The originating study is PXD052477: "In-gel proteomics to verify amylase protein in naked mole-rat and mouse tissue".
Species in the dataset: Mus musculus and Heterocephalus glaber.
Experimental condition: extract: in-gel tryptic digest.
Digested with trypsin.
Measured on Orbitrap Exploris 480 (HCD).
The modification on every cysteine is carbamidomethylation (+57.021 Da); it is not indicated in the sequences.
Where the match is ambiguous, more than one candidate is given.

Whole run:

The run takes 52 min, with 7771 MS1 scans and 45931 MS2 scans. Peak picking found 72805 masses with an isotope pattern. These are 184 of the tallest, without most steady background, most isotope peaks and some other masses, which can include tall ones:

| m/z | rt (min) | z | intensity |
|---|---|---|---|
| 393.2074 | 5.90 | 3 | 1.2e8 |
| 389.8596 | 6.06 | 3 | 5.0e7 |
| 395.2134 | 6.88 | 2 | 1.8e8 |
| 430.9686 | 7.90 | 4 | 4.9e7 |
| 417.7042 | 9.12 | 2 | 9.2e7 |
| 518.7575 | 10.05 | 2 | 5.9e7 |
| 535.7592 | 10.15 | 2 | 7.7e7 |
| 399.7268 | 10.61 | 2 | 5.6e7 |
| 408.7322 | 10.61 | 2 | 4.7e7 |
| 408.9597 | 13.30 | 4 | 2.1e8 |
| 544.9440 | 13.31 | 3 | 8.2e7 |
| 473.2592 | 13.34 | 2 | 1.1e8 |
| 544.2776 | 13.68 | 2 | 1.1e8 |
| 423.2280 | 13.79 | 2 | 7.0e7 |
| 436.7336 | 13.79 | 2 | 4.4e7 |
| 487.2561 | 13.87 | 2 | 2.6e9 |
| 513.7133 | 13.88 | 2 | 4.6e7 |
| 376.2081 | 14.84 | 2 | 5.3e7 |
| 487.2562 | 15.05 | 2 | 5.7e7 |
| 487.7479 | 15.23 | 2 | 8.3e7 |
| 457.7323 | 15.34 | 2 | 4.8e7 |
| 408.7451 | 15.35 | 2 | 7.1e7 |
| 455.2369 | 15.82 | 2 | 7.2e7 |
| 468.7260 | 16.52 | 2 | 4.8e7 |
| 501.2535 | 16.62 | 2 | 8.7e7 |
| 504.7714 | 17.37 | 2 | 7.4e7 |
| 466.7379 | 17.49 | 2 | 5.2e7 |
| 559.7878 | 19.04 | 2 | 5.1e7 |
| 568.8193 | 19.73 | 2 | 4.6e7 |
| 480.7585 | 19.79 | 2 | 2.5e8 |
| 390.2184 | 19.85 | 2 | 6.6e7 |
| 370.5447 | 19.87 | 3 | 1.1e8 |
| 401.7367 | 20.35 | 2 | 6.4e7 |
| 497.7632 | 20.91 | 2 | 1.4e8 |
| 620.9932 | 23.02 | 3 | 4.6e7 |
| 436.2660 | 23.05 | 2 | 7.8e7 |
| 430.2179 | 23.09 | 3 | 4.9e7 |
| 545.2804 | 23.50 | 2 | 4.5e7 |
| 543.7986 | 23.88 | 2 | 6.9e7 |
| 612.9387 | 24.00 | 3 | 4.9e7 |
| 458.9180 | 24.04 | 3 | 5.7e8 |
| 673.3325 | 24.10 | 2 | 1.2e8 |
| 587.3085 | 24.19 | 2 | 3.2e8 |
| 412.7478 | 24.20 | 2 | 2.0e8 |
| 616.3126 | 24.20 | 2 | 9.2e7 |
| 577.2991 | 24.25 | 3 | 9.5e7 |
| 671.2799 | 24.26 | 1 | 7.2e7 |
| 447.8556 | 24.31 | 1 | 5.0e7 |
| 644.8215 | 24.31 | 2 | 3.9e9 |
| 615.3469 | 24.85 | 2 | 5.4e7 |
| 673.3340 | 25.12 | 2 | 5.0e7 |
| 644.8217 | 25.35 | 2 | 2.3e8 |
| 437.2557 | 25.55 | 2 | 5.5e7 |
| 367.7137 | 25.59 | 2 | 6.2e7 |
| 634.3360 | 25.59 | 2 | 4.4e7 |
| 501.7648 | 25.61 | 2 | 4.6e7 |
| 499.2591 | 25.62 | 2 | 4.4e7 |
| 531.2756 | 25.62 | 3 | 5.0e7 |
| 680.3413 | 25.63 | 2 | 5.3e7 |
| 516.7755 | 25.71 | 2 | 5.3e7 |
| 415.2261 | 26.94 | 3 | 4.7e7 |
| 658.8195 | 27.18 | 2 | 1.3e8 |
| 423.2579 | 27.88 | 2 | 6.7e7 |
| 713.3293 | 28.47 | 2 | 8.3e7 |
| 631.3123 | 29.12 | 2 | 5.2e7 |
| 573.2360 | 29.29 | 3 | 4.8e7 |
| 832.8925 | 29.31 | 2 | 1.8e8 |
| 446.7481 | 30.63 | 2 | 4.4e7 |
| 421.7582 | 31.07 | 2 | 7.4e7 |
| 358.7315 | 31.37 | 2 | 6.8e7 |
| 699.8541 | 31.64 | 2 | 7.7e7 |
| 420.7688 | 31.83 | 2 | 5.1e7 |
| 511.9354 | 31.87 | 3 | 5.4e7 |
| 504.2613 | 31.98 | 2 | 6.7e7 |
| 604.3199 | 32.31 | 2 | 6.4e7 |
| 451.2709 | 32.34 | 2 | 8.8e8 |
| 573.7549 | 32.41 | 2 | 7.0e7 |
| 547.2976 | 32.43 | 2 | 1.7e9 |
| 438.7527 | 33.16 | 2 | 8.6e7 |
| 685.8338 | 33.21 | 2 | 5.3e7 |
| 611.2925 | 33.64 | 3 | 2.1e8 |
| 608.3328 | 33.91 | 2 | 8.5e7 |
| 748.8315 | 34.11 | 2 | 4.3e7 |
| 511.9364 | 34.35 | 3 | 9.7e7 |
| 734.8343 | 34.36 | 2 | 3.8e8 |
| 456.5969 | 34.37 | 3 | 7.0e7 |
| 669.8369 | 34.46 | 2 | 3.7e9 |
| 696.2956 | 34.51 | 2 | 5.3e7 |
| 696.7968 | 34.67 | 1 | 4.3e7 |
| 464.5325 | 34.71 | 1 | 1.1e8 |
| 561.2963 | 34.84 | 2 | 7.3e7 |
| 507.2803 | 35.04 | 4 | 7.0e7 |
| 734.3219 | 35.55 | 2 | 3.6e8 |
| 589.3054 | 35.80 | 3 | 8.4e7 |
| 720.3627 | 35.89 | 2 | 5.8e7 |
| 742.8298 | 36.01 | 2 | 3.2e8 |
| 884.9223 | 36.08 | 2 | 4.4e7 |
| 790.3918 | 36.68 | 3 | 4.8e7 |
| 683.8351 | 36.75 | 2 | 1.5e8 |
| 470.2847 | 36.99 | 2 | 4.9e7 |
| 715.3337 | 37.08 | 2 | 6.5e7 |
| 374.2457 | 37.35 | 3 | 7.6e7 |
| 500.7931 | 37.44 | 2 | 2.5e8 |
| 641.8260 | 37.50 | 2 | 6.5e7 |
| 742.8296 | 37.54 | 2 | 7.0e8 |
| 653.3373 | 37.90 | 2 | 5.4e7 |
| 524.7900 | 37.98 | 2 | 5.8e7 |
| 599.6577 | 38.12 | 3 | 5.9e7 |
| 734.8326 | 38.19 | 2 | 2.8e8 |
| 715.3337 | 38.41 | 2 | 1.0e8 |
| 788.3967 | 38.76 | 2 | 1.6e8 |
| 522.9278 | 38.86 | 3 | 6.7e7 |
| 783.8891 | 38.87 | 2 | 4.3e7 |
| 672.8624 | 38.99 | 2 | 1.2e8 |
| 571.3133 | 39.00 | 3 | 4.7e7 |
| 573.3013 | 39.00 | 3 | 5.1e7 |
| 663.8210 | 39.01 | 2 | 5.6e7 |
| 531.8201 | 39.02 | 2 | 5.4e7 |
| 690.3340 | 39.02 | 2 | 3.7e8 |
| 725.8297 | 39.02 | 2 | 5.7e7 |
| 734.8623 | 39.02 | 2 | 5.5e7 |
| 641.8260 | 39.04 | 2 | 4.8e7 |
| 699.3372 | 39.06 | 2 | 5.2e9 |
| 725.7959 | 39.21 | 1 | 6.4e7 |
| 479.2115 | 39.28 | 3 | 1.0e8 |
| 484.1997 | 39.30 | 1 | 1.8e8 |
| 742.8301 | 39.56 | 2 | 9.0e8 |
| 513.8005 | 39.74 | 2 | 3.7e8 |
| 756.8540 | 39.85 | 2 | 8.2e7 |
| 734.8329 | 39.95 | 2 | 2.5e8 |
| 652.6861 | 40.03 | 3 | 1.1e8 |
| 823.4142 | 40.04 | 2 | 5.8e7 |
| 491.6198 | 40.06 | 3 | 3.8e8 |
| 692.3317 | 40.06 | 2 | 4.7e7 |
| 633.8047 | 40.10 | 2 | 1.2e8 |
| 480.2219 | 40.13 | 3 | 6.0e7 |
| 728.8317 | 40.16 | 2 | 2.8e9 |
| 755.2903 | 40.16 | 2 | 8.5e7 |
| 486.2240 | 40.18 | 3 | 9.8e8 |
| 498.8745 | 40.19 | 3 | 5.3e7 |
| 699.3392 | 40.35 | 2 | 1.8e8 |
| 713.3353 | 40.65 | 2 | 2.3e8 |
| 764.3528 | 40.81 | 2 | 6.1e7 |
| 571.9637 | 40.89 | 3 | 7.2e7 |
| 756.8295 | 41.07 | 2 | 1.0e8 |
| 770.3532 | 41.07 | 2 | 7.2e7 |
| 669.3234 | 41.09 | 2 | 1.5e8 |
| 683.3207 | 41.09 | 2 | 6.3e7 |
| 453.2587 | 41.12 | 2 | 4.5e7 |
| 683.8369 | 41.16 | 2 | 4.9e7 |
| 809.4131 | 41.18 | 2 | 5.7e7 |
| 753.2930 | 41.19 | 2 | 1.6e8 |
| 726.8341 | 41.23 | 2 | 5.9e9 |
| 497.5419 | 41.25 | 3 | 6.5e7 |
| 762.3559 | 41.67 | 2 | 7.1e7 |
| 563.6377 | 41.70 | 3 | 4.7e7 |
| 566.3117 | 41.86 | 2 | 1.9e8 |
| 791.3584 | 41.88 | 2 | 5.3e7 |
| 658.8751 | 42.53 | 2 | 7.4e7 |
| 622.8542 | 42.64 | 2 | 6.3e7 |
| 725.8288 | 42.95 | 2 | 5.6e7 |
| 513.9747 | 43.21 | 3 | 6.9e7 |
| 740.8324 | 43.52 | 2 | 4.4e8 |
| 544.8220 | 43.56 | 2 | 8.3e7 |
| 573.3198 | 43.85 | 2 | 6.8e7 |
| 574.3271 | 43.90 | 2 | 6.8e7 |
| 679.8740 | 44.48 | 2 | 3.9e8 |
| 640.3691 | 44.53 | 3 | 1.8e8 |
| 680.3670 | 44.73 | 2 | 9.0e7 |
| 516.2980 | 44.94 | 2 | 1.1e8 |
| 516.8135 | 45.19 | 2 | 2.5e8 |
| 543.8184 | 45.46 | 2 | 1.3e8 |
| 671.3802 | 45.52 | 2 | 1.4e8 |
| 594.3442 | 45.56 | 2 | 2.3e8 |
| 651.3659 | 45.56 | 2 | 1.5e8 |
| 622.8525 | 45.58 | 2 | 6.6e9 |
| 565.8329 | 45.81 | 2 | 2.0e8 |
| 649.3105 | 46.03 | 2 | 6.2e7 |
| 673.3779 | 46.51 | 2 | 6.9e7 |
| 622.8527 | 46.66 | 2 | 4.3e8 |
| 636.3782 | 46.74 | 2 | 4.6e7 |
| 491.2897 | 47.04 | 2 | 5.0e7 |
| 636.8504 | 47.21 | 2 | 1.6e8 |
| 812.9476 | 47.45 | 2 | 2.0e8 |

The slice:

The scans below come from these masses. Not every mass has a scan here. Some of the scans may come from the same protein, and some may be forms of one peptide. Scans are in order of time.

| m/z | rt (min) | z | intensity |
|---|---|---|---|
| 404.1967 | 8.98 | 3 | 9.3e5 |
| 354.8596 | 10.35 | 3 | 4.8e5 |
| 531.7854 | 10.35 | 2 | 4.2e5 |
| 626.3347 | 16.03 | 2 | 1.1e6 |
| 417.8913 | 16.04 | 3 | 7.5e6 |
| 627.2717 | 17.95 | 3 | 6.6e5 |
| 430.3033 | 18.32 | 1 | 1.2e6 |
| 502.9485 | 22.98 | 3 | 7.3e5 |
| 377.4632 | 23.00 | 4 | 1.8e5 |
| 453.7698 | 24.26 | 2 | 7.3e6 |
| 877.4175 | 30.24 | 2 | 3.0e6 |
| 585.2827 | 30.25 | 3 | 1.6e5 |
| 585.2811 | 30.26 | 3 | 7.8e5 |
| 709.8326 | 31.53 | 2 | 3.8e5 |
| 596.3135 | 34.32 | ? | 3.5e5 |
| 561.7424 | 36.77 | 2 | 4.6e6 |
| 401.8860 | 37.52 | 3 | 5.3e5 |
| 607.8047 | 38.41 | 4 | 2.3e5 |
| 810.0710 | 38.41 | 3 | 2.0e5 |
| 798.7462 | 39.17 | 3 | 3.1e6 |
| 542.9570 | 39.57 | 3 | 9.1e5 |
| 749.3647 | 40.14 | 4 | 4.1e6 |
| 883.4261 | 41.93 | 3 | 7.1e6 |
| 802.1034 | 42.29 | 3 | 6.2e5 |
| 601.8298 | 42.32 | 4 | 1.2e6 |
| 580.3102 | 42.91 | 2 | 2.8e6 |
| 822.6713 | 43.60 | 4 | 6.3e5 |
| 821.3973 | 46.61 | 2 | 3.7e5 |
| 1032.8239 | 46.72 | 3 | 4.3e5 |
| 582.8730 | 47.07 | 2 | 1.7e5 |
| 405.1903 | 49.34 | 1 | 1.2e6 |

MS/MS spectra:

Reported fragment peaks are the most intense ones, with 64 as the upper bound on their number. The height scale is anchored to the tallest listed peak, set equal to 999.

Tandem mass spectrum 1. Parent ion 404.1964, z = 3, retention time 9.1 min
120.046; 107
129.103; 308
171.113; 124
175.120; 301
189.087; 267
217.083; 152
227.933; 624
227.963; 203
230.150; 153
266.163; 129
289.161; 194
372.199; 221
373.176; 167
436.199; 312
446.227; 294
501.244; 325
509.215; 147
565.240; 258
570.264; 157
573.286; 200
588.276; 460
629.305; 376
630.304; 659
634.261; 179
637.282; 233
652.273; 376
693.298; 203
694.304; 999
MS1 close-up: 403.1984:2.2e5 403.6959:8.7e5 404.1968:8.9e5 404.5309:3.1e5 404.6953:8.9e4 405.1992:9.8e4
What each peak is: 175.120: y1 | 289.161: y2 | 436.199: y3 | 565.240: y4 | 652.273: y5 | 230.150: b2 | 446.227: b4 | 372.199: y3-64 | 501.244: y4-64 | 588.276: y5-64 | 634.261: y5-18
Sequence: TKSEISEM[Oxidation]NR (0.99)

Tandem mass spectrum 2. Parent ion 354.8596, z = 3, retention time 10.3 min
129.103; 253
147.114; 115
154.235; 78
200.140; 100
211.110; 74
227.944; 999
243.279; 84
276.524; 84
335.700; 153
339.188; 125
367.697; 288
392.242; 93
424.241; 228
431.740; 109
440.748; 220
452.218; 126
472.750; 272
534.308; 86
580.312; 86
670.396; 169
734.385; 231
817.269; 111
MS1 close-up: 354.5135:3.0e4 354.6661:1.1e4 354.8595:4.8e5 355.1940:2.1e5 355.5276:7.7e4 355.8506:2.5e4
What each peak is: 147.114: y1 | 452.218: y4 | 580.312: y5 | 339.188: y6^2+ | 734.385: y7 | 367.697: y7^2+ | 424.241: y8^2+ | 129.103: y1-18 | 335.700: y7-64^2+ | 392.242: y8-64^2+ | 472.750: y9-17^2+
Sequence: TNLGPKGTM[Oxidation]K (0.99)

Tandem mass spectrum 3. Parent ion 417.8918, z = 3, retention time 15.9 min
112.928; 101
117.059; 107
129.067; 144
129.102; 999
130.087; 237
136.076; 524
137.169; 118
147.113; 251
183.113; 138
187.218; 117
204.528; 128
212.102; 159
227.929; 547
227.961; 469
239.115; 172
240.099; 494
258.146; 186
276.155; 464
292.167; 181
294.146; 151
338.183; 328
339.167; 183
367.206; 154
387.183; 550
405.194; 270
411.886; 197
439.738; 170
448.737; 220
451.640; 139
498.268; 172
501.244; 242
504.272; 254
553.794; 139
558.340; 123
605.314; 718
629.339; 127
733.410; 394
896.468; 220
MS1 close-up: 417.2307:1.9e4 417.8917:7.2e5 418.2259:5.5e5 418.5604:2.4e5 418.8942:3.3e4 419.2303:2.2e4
What each peak is: 147.113: y1 | 276.155: y2 | 405.194: y3 | 504.272: y4 | 605.314: y5 | 733.410: y6 | 367.206: y6^2+ | 896.468: y7 | 448.737: y7^2+ | 498.268: y8^2+ | 129.102: y1-18 | 130.087: y1-17 | 258.146: y2-18 | 387.183: y3-18 | 439.738: y7-18^2+ | 553.794: y9-17^2+ | 239.115: b2-18 | 240.099: b2-17 | 338.183: b3-18 | 339.167: b3-17 | 501.244: b4-18 | 629.339: b5-18 | 411.886: precursor-18^3+ | 292.167: int YK | 136.076: imm. Y
Sequence: QQVYKTVEEK (0.99)

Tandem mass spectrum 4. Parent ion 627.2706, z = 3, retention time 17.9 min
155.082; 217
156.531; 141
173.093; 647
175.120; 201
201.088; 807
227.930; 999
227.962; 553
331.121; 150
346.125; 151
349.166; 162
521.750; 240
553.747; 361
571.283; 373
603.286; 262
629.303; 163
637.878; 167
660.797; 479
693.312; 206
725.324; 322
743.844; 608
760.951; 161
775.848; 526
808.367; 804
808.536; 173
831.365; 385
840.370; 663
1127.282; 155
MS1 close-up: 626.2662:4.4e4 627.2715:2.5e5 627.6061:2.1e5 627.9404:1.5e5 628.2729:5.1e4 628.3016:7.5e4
What each peak is: no assignments
Sequence: none found

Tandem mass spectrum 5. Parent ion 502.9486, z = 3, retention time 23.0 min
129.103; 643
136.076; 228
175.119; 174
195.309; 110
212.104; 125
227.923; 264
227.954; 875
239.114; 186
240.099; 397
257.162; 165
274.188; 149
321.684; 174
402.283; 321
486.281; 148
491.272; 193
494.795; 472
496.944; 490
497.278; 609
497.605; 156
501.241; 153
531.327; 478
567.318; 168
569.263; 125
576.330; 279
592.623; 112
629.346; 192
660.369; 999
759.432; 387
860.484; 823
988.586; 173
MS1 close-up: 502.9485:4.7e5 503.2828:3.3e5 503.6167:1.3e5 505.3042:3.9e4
Compared with scan 3, this peptide measures about 255.17 Da heavier. Moved by the same mass: that scan's y1 to 402.283 (y3 here), y2 to 531.327 (y4 here), y3 to 660.369 (y5 here), y4 to 759.432 (y6 here), y5 to 860.484 (y7 here).
What each peak is: 175.119: y1 | 274.188: y2 | 402.283: y3 | 531.327: y4 | 660.369: y5 | 759.432: y6 | 860.484: y7 | 988.586: y8 | 494.795: y8^2+ | 576.330: y9^2+ | 257.162: y2-17 | 321.684: y5-18^2+ | 486.281: y8-17^2+ | 567.318: y9-18^2+ | 239.114: b2-18 | 240.099: b2-17 | 501.241: b4-18 | 629.346: b5-18 | 496.944: precursor-18^3+ | 497.278: precursor-17^3+ | 136.076: imm. Y
Sequence: QQVYKTVEEKVR (0.99)

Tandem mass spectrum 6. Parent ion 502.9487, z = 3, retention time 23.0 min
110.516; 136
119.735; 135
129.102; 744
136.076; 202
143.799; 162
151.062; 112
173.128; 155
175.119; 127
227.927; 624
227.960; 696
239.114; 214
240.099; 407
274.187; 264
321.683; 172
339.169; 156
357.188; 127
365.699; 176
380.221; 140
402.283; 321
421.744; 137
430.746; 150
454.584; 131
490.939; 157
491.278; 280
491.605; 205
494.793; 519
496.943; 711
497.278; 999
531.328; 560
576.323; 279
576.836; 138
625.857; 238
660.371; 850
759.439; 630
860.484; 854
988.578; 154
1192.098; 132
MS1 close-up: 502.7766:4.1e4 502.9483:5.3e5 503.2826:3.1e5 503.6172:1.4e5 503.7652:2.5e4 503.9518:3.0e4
Same precursor as scan 5 and at about the same time. Shared peaks include scan 5's y3, y4, y5, y6, y7, y8, y8^2+ and y9^2+.
What each peak is: 175.119: y1 | 274.187: y2 | 402.283: y3 | 531.328: y4 | 660.371: y5 | 759.439: y6 | 380.221: y6^2+ | 860.484: y7 | 430.746: y7^2+ | 988.578: y8 | 494.793: y8^2+ | 576.323: y9^2+ | 625.857: y10^2+ | 321.683: y5-18^2+ | 421.744: y7-18^2+ | 239.114: b2-18 | 240.099: b2-17 | 339.169: b3-17 | 365.699: b6-18^2+ | 496.943: precursor-18^3+ | 136.076: imm. Y | 497.278: precursor-18^3+ M+1
Sequence: QQVYKTVEEKVR (0.99)

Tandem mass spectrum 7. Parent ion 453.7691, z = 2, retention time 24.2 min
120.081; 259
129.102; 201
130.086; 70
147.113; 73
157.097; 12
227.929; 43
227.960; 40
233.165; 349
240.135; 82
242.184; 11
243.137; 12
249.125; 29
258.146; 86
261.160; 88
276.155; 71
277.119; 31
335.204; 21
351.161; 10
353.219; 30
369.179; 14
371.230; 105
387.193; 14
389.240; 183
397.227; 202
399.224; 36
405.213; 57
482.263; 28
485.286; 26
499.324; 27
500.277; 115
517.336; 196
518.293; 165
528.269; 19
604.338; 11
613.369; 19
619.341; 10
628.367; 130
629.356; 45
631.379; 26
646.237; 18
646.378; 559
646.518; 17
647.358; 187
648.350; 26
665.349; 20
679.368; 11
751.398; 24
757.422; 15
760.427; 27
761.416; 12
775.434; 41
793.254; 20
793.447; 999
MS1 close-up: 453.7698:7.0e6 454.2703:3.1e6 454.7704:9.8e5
What each peak is: 147.113: y1 | 276.155: y2 | 389.240: y3 | 517.336: y4 | 646.378: y5 | 793.447: y6 | 397.227: y6^2+ | 261.160: b2 | 518.293: b4 | 631.379: b5 | 760.427: b6 | 129.102: y1-18 | 130.086: y1-17 | 258.146: y2-18 | 371.230: y3-18 | 499.324: y4-18 | 628.367: y5-18 | 629.356: y5-17 | 775.434: y6-18 | 613.369: b5-18 | 233.165: a2 | 242.184: int KL | 249.125: int FE-28 | 277.119: int FE | 405.213: int FEK | 120.081: imm. F
Sequence: IFEKLEK (0.98)

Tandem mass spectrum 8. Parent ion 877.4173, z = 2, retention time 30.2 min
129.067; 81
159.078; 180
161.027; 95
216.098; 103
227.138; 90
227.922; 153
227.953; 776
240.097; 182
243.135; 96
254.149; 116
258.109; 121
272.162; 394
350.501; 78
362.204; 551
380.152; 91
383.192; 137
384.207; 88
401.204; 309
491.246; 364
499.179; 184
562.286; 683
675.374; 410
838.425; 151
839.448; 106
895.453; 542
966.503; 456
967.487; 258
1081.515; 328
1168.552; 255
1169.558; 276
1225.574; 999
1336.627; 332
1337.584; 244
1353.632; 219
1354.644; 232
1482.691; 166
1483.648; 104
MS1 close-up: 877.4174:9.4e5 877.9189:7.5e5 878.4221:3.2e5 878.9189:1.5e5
What each peak is: 362.204: y3 | 491.246: y4 | 562.286: y5 | 675.374: y6 | 838.425: y7 | 895.453: y8 | 966.503: y9 | 1081.515: y10 | 1168.552: y11 | 1225.574: y12 | 1353.632: y13 | 1482.691: y14 | 159.078: b2 | 272.162: b3 | 401.204: b4 | 254.149: b3-18 | 383.192: b4-18 | 129.067: int AG | 216.098: int SQ | 240.097: int EQ-18 | 243.135: int IE | 258.109: int EQ | 1169.558: y11 M+1 | 1354.644: y13 M+1
Sequence: TGIEQGSDAGYLAESQK (0.99)

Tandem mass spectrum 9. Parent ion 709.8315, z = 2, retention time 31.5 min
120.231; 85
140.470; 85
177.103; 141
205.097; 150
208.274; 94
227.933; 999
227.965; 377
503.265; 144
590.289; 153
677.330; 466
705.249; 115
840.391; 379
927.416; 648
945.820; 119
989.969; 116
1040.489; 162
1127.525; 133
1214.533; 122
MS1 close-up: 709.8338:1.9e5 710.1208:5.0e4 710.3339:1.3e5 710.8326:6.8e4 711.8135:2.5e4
What each peak is: 503.265: y5 | 590.289: y6 | 677.330: y7 | 840.391: y8 | 927.416: y9 | 1040.489: y10 | 1127.525: y11 | 205.097: b2 | 177.103: a2
Sequence: GFSSLSYSSGPSSR (0.99)

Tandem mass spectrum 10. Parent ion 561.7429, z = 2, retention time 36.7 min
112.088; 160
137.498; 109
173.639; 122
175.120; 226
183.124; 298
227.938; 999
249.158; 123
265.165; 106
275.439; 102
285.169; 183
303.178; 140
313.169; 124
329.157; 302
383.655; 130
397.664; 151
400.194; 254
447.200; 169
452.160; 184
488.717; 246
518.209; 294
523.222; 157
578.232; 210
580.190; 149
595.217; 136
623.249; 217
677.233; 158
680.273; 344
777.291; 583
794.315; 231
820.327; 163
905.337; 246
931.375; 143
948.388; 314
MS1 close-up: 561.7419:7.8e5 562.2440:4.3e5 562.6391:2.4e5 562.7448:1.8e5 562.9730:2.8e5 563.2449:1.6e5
What each peak is: no assignments
Sequence: unidentified

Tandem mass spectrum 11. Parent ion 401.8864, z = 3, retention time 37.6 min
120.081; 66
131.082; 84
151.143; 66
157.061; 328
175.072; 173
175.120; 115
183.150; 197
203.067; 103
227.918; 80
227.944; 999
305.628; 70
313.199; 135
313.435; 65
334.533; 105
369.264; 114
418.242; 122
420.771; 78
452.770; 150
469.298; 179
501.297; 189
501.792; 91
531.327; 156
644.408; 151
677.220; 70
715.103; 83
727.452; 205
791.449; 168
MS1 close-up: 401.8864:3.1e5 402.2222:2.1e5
What each peak is: 175.120: y1 | 418.242: y3 | 531.327: y4 | 644.408: y5 | 791.449: y6 | 452.770: y7^2+ | 501.297: y8^2+ | 334.533: y8^3+ | 203.067: b2 | 727.452: y6-64 | 420.771: y7-64^2+ | 469.298: y8-64^2+ | 175.072: a2
Sequence: SDPIM[Oxidation]LLKDR (0.99)

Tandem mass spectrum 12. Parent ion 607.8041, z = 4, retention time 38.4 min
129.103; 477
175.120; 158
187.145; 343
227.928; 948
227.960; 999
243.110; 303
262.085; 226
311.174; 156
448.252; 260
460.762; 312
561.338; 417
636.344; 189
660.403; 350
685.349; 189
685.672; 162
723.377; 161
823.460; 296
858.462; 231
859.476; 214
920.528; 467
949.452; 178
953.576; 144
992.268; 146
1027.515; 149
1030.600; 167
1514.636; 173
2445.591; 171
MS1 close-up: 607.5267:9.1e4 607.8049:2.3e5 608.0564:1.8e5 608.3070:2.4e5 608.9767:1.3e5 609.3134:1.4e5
What each peak is: 175.120: y1 | 448.252: y4 | 561.338: y5 | 660.403: y6 | 823.460: y7 | 920.528: y8 | 460.762: y8^2+ | 1027.515: y19^2+ | 685.349: y19^3+ | 262.085: b2 | 1030.600: y9-18 | 311.174: b3-64
Sequence: M[Oxidation]NLGVGAYRDDN[Deamidated]GKPYVLSSVR (0.90)

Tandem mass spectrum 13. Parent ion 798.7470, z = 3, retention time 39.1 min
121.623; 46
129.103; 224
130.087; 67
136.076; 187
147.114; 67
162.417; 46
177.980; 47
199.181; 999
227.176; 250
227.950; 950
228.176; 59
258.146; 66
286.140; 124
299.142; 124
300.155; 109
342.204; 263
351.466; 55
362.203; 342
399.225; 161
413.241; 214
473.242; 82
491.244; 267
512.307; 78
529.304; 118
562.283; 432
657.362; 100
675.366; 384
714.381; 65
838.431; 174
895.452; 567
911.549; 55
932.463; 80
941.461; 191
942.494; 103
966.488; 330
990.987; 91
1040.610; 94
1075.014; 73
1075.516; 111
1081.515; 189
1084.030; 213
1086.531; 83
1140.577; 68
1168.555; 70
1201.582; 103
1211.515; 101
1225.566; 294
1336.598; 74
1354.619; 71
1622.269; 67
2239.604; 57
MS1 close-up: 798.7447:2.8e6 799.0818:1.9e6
What each peak is: 147.114: y1 | 362.203: y3 | 491.244: y4 | 562.283: y5 | 675.366: y6 | 838.431: y7 | 895.452: y8 | 966.488: y9 | 1081.515: y10 | 1168.555: y11 | 1225.566: y12 | 941.461: y18^2+ | 990.987: y19^2+ | 1084.030: y21^2+ | 1140.577: y22^2+ | 227.176: b2 | 342.204: b3 | 413.241: b4 | 512.307: b5 | 911.549: b9 | 1040.610: b10 | 714.381: b14^2+ | 129.103: y1-18 | 130.087: y1-17 | 258.146: y2-17 | 473.242: y4-18 | 657.362: y6-18 | 1336.598: y13-17 | 932.463: y18-18^2+ | 1075.014: y21-18^2+ | 1075.516: y21-17^2+ | 199.181: a2 | 286.140: int DAV | 300.155: int IDA | 399.225: int IDAV | 136.076: imm. Y
Sequence: IIDAVKTGIEQGSDAGYLAESQK selected as M+1 (0.99)

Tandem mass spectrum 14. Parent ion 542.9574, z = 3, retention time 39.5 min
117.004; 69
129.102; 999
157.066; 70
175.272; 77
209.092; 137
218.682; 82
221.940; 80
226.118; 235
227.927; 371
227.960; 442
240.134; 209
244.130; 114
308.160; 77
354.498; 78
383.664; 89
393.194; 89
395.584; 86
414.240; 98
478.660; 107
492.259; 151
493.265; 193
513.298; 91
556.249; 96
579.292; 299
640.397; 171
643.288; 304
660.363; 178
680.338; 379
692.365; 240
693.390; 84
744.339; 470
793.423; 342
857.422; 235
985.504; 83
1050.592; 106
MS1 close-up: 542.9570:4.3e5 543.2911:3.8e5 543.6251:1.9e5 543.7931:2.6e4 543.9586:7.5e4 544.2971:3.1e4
What each peak is: 393.194: y3 | 556.249: y4 | 643.288: y5 | 744.339: y6 | 857.422: y7 | 985.504: y8 | 493.265: y8^2+ | 692.365: y12^2+ | 244.130: b2 | 414.240: b4 | 513.298: b5 | 492.259: y4-64 | 579.292: y5-64 | 680.338: y6-64 | 793.423: y7-64 | 226.118: b2-18
Sequence: DKGLVEKLTSYAM[Oxidation]R (0.99)

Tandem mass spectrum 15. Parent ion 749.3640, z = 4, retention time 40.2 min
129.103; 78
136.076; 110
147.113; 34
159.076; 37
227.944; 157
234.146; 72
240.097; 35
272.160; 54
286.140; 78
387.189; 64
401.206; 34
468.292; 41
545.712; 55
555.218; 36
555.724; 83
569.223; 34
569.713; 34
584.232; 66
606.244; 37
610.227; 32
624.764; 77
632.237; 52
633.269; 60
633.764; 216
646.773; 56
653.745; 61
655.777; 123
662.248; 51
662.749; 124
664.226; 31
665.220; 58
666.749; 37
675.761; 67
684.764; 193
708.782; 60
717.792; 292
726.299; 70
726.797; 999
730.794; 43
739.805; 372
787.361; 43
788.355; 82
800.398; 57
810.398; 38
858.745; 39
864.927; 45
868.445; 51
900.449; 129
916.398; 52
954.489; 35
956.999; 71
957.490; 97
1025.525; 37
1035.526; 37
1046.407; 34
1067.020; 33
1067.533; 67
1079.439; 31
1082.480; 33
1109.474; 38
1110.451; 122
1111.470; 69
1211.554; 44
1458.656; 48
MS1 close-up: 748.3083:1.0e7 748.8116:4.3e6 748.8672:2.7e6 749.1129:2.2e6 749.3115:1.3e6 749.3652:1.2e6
What each peak is: 147.113: y1 | 234.146: y2 | 810.398: y7 | 800.398: y14^2+ | 864.927: y15^2+ | 900.449: y16^2+ | 956.999: y17^2+ | 1067.020: y19^2+ | 159.076: b2 | 272.160: b3 | 401.206: b4 | 788.355: b8 | 916.398: b10 | 129.103: y1-18 | 868.445: y16-64^2+ | 136.076: imm. Y
Sequence: TGIEQGSDAGYLAESQKFGELAM[Oxidation]TKESK selected as M+3 (0.90)

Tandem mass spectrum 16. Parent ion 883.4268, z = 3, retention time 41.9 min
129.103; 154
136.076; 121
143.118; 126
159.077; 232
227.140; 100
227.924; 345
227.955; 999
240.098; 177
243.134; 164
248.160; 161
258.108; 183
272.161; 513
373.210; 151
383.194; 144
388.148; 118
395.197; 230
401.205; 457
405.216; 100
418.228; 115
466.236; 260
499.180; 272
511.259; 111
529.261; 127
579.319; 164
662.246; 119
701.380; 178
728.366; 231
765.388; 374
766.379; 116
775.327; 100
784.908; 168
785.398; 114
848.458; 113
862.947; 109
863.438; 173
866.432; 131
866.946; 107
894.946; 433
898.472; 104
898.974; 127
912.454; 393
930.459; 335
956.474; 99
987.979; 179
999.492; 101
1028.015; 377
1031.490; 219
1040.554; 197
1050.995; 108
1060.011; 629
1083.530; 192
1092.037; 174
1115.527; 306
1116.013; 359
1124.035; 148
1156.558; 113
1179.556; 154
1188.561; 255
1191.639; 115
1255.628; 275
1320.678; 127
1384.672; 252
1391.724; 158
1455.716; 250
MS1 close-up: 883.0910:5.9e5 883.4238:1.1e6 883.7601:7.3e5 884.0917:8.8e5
What each peak is: 248.160: y2 | 395.197: y3 | 466.236: y4 | 579.319: y5 | 765.388: y7 | 383.194: y7^2+ | 912.454: y8 | 1040.554: y9 | 1255.628: y11 | 1384.672: y12 | 1455.716: y13 | 728.366: y13^2+ | 784.908: y14^2+ | 866.432: y15^2+ | 894.946: y16^2+ | 930.459: y17^2+ | 987.979: y18^2+ | 1031.490: y19^2+ | 1060.011: y20^2+ | 1124.035: y21^2+ | 1188.561: y22^2+ | 159.077: b2 | 272.161: b3 | 401.205: b4 | 529.261: b5 | 129.103: y1-18 | 701.380: y7-64 | 848.458: y8-64 | 1191.639: y11-64 | 1320.678: y12-64 | 1391.724: y13-64 | 862.947: y16-64^2+ | 898.472: y17-64^2+ | 999.492: y19-64^2+ | 1050.995: y20-18^2+ | 1092.037: y21-64^2+ | 1115.527: y21-17^2+ | 1156.558: y22-64^2+ | 1179.556: y22-18^2+ | 511.259: b5-18 | 373.210: a4 | 240.098: int EQ-18 | 243.134: int IE | 258.108: int EQ | 388.148: int QGSD | 405.216: int AGYL | 136.076: imm. Y | 898.974: y17-64^2+ M+1
Sequence: TGIEQGSDAGYLAESQKFGELAM[Oxidation]TK selected as M+1 (0.99)

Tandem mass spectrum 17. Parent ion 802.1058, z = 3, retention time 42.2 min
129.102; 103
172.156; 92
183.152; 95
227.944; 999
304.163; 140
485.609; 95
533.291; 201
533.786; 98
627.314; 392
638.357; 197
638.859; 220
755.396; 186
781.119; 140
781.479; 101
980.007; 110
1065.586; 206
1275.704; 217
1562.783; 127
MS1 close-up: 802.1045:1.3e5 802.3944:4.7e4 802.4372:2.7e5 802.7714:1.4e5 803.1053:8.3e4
What each peak is: 304.163: y2 | 627.314: y5 | 755.396: y6 | 1065.586: y10 | 533.291: y10^2+ | 1275.704: y12 | 638.357: y12^2+ | 638.859: y12^2+ M+1
Sequence: KM[Oxidation]GLVDQLVEPLGPGVKPPEER (0.60)

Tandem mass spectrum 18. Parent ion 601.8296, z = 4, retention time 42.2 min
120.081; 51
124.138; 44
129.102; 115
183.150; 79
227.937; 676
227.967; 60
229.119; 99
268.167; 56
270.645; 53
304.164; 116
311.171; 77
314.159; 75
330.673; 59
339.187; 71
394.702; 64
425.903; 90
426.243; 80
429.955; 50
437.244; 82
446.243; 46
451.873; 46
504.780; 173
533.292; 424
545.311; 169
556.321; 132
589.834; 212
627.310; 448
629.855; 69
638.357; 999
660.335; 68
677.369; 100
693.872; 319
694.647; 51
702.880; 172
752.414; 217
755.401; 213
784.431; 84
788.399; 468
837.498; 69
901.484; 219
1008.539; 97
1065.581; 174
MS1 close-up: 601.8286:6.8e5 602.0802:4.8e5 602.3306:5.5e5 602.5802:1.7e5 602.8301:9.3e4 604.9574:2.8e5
What each peak is: 304.164: y2 | 627.310: y5 | 314.159: y5^2+ | 755.401: y6 | 1008.539: y9 | 504.780: y9^2+ | 1065.581: y10 | 533.292: y10^2+ | 589.834: y11^2+ | 638.357: y12^2+ | 425.903: y12^3+ | 702.880: y13^2+ | 752.414: y14^2+ | 446.243: b4 | 545.311: b5 | 660.335: b6 | 330.673: b6^2+ | 788.399: b7 | 394.702: b7^2+ | 901.484: b8 | 629.855: y12-17^2+ | 693.872: y13-18^2+ | 229.119: int VE | 268.167: int PLG | 311.171: int GPGV
Sequence: KM[Oxidation]GLVDQLVEPLGPGVKPPEER (0.99)

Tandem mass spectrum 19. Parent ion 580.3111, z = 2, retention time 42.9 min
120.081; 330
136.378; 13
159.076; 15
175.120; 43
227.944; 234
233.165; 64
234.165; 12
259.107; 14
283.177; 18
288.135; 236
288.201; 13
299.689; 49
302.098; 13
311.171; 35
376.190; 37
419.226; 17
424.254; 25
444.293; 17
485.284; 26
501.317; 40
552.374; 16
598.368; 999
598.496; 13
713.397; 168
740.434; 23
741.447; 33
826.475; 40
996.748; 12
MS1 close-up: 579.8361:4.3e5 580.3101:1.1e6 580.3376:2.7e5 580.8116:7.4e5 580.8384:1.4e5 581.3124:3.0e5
What each peak is: no assignments
Sequence: no confident match

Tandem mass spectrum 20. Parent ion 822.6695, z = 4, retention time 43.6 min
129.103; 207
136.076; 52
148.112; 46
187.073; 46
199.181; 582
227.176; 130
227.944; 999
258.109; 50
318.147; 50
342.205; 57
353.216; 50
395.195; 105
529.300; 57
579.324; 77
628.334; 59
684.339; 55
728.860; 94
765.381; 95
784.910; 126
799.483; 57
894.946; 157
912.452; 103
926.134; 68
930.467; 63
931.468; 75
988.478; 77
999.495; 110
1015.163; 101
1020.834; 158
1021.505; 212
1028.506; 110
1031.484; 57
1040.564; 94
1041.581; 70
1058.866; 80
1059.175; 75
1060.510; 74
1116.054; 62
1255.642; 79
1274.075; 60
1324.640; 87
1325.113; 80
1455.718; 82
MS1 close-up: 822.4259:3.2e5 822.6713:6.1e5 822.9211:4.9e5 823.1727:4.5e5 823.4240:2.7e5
What each peak is: 395.195: y3 | 579.324: y5 | 765.381: y7 | 912.452: y8 | 1040.564: y9 | 1255.642: y11 | 1455.718: y13 | 784.910: y14^2+ | 894.946: y16^2+ | 930.467: y17^2+ | 1031.484: y19^2+ | 1020.834: y29^3+ | 227.176: b2 | 342.205: b3 | 129.103: y1-18 | 684.339: y12-17^2+ | 999.495: y19-64^2+ | 199.181: a2 | 187.073: int DA | 258.109: int EQ | 136.076: imm. Y
Sequence: IIDAVKTGIEQGSDAGYLAESQKFGELAM[Oxidation]TK selected as M+1 (0.85)

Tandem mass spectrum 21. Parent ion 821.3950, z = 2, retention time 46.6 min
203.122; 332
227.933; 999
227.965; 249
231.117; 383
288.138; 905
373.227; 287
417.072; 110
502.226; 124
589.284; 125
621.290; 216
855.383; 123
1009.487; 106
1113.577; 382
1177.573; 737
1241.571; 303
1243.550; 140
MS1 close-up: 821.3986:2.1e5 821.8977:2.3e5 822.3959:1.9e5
What each peak is: 855.383: y7 | 1241.571: y11 | 621.290: y11^2+ | 231.117: b2 | 288.138: b3 | 1009.487: y9-64 | 1177.573: y11-64 | 203.122: a2
Sequence: MVGIPAAFDM[Oxidation]M[Oxidation]LTGR (0.75)

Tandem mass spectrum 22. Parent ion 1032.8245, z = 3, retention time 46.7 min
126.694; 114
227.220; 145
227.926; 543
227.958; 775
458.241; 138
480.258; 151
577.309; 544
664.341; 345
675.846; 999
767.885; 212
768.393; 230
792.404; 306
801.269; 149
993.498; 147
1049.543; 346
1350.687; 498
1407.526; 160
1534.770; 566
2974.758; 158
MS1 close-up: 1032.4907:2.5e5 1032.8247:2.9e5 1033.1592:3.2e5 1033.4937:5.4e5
What each peak is: 480.258: y4 | 577.309: y5 | 664.341: y6 | 792.404: y7 | 1049.543: y10 | 1350.687: y13 | 675.846: y13^2+ | 1534.770: y15 | 767.885: y15^2+ | 768.393: y15^2+ M+1
Sequence: TTSGYSGM[Oxidation]VSSPYGGLPSPGFGSLQSPGFTR selected as M+1 (0.60)

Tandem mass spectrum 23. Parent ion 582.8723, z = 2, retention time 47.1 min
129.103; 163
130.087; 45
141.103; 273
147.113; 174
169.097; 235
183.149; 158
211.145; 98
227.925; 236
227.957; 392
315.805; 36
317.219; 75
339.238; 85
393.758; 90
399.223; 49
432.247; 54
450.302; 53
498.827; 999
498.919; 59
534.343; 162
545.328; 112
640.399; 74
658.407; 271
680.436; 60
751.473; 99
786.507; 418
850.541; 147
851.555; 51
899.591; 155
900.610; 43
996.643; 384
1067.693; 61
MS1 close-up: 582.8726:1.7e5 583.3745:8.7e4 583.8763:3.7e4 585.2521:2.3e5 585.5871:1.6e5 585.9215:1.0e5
What each peak is: 147.113: y1 | 317.219: y3 | 432.247: y4 | 545.328: y5 | 658.407: y6 | 786.507: y7 | 393.758: y7^2+ | 899.591: y8 | 450.302: y8^2+ | 996.643: y9 | 498.827: y9^2+ | 1067.693: y10 | 534.343: y10^2+ | 169.097: b2 | 129.103: y1-18 | 130.087: y1-17 | 640.399: y6-18 | 141.103: a2 | 183.149: int PL-28 | 211.145: int PL | 339.238: int PLK | 399.223: int IDAV | 680.436: int PLKIID
Sequence: PAPLKIIDAVK (0.99)

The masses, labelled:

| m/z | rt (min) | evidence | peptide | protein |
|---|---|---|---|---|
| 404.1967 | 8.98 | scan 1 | TKSEISEM[Oxidation]NR | Krt8 (or a close relative) |
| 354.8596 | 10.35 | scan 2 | TNLGPKGTM[Oxidation]K | Cct6a |
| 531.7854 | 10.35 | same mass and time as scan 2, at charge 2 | TNLGPKGTM[Oxidation]K | Cct6a |
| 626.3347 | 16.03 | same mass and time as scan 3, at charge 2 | QQVYKTVEEK | HADHA |
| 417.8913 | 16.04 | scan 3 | QQVYKTVEEK | HADHA |
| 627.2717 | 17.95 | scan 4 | unlabelled | - |
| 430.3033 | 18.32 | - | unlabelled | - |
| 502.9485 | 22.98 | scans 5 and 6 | QQVYKTVEEKVR | HADHA |
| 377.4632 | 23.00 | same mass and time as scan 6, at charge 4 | QQVYKTVEEKVR | HADHA |
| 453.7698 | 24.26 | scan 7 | IFEKLEK | HADHA |
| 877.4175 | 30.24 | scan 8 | TGIEQGSDAGYLAESQK | HADHA |
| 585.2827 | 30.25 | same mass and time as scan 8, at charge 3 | TGIEQGSDAGYLAESQK | HADHA |
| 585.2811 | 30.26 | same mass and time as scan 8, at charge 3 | TGIEQGSDAGYLAESQK | HADHA |
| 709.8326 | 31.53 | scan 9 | GFSSLSYSSGPSSR | Krt8 (or a close relative) |
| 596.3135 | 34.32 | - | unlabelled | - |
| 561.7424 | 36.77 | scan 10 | unlabelled | - |
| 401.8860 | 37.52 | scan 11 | SDPIM[Oxidation]LLKDR | Pdha1 |
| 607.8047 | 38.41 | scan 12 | M[Oxidation]NLGVGAYRDDN[Deamidated]GKPYVLSSVR | Got2 |
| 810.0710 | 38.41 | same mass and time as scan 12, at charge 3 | M[Oxidation]NLGVGAYRDDN[Deamidated]GKPYVLSSVR | Got2 |
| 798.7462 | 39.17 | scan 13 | IIDAVKTGIEQGSDAGYLAESQK selected as M+1 | HADHA |
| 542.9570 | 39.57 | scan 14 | DKGLVEKLTSYAM[Oxidation]R | HADHA |
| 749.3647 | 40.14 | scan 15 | TGIEQGSDAGYLAESQKFGELAM[Oxidation]TKESK selected as M+3 | HADHA |
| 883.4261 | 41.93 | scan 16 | TGIEQGSDAGYLAESQKFGELAM[Oxidation]TK selected as M+1 | HADHA |
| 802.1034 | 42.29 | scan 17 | KM[Oxidation]GLVDQLVEPLGPGVKPPEER (uncertain) | HADHA, if the peptide is right |
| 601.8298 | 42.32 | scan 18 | KM[Oxidation]GLVDQLVEPLGPGVKPPEER | HADHA |
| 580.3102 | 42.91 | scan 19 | unlabelled | - |
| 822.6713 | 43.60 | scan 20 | IIDAVKTGIEQGSDAGYLAESQKFGELAM[Oxidation]TK selected as M+1 | HADHA |
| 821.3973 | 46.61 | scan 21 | MVGIPAAFDM[Oxidation]M[Oxidation]LTGR (uncertain) | HADHA, if the peptide is right |
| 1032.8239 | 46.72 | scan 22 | TTSGYSGM[Oxidation]VSSPYGGLPSPGFGSLQSPGFTR selected as M+1 (uncertain) | Krt8 (or a close relative), if the peptide is right |
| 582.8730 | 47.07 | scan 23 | PAPLKIIDAVK | HADHA |
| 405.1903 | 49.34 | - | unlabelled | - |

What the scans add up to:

- Scans 1 and 9: 2 peptides of Keratin, type II cytoskeletal 8 (Krt8, G5BJ39, Heterocephalus glaber). These scans cover residues 19-32 and 305-314 of its 474 residues. Scan 22 may belong here too.
- Scans 3, 5, 6, 7, 8, 13, 14, 15, 16, 18, 20 and 23: 11 peptides of Trifunctional enzyme subunit alpha, mitochondrial (HADHA, G5CBK7, Heterocephalus glaber). These scans cover residues 126-132, 214-235, 261-274, 280-291 and 299-337 of its 763 residues. Scans 17 and 21 may belong here too.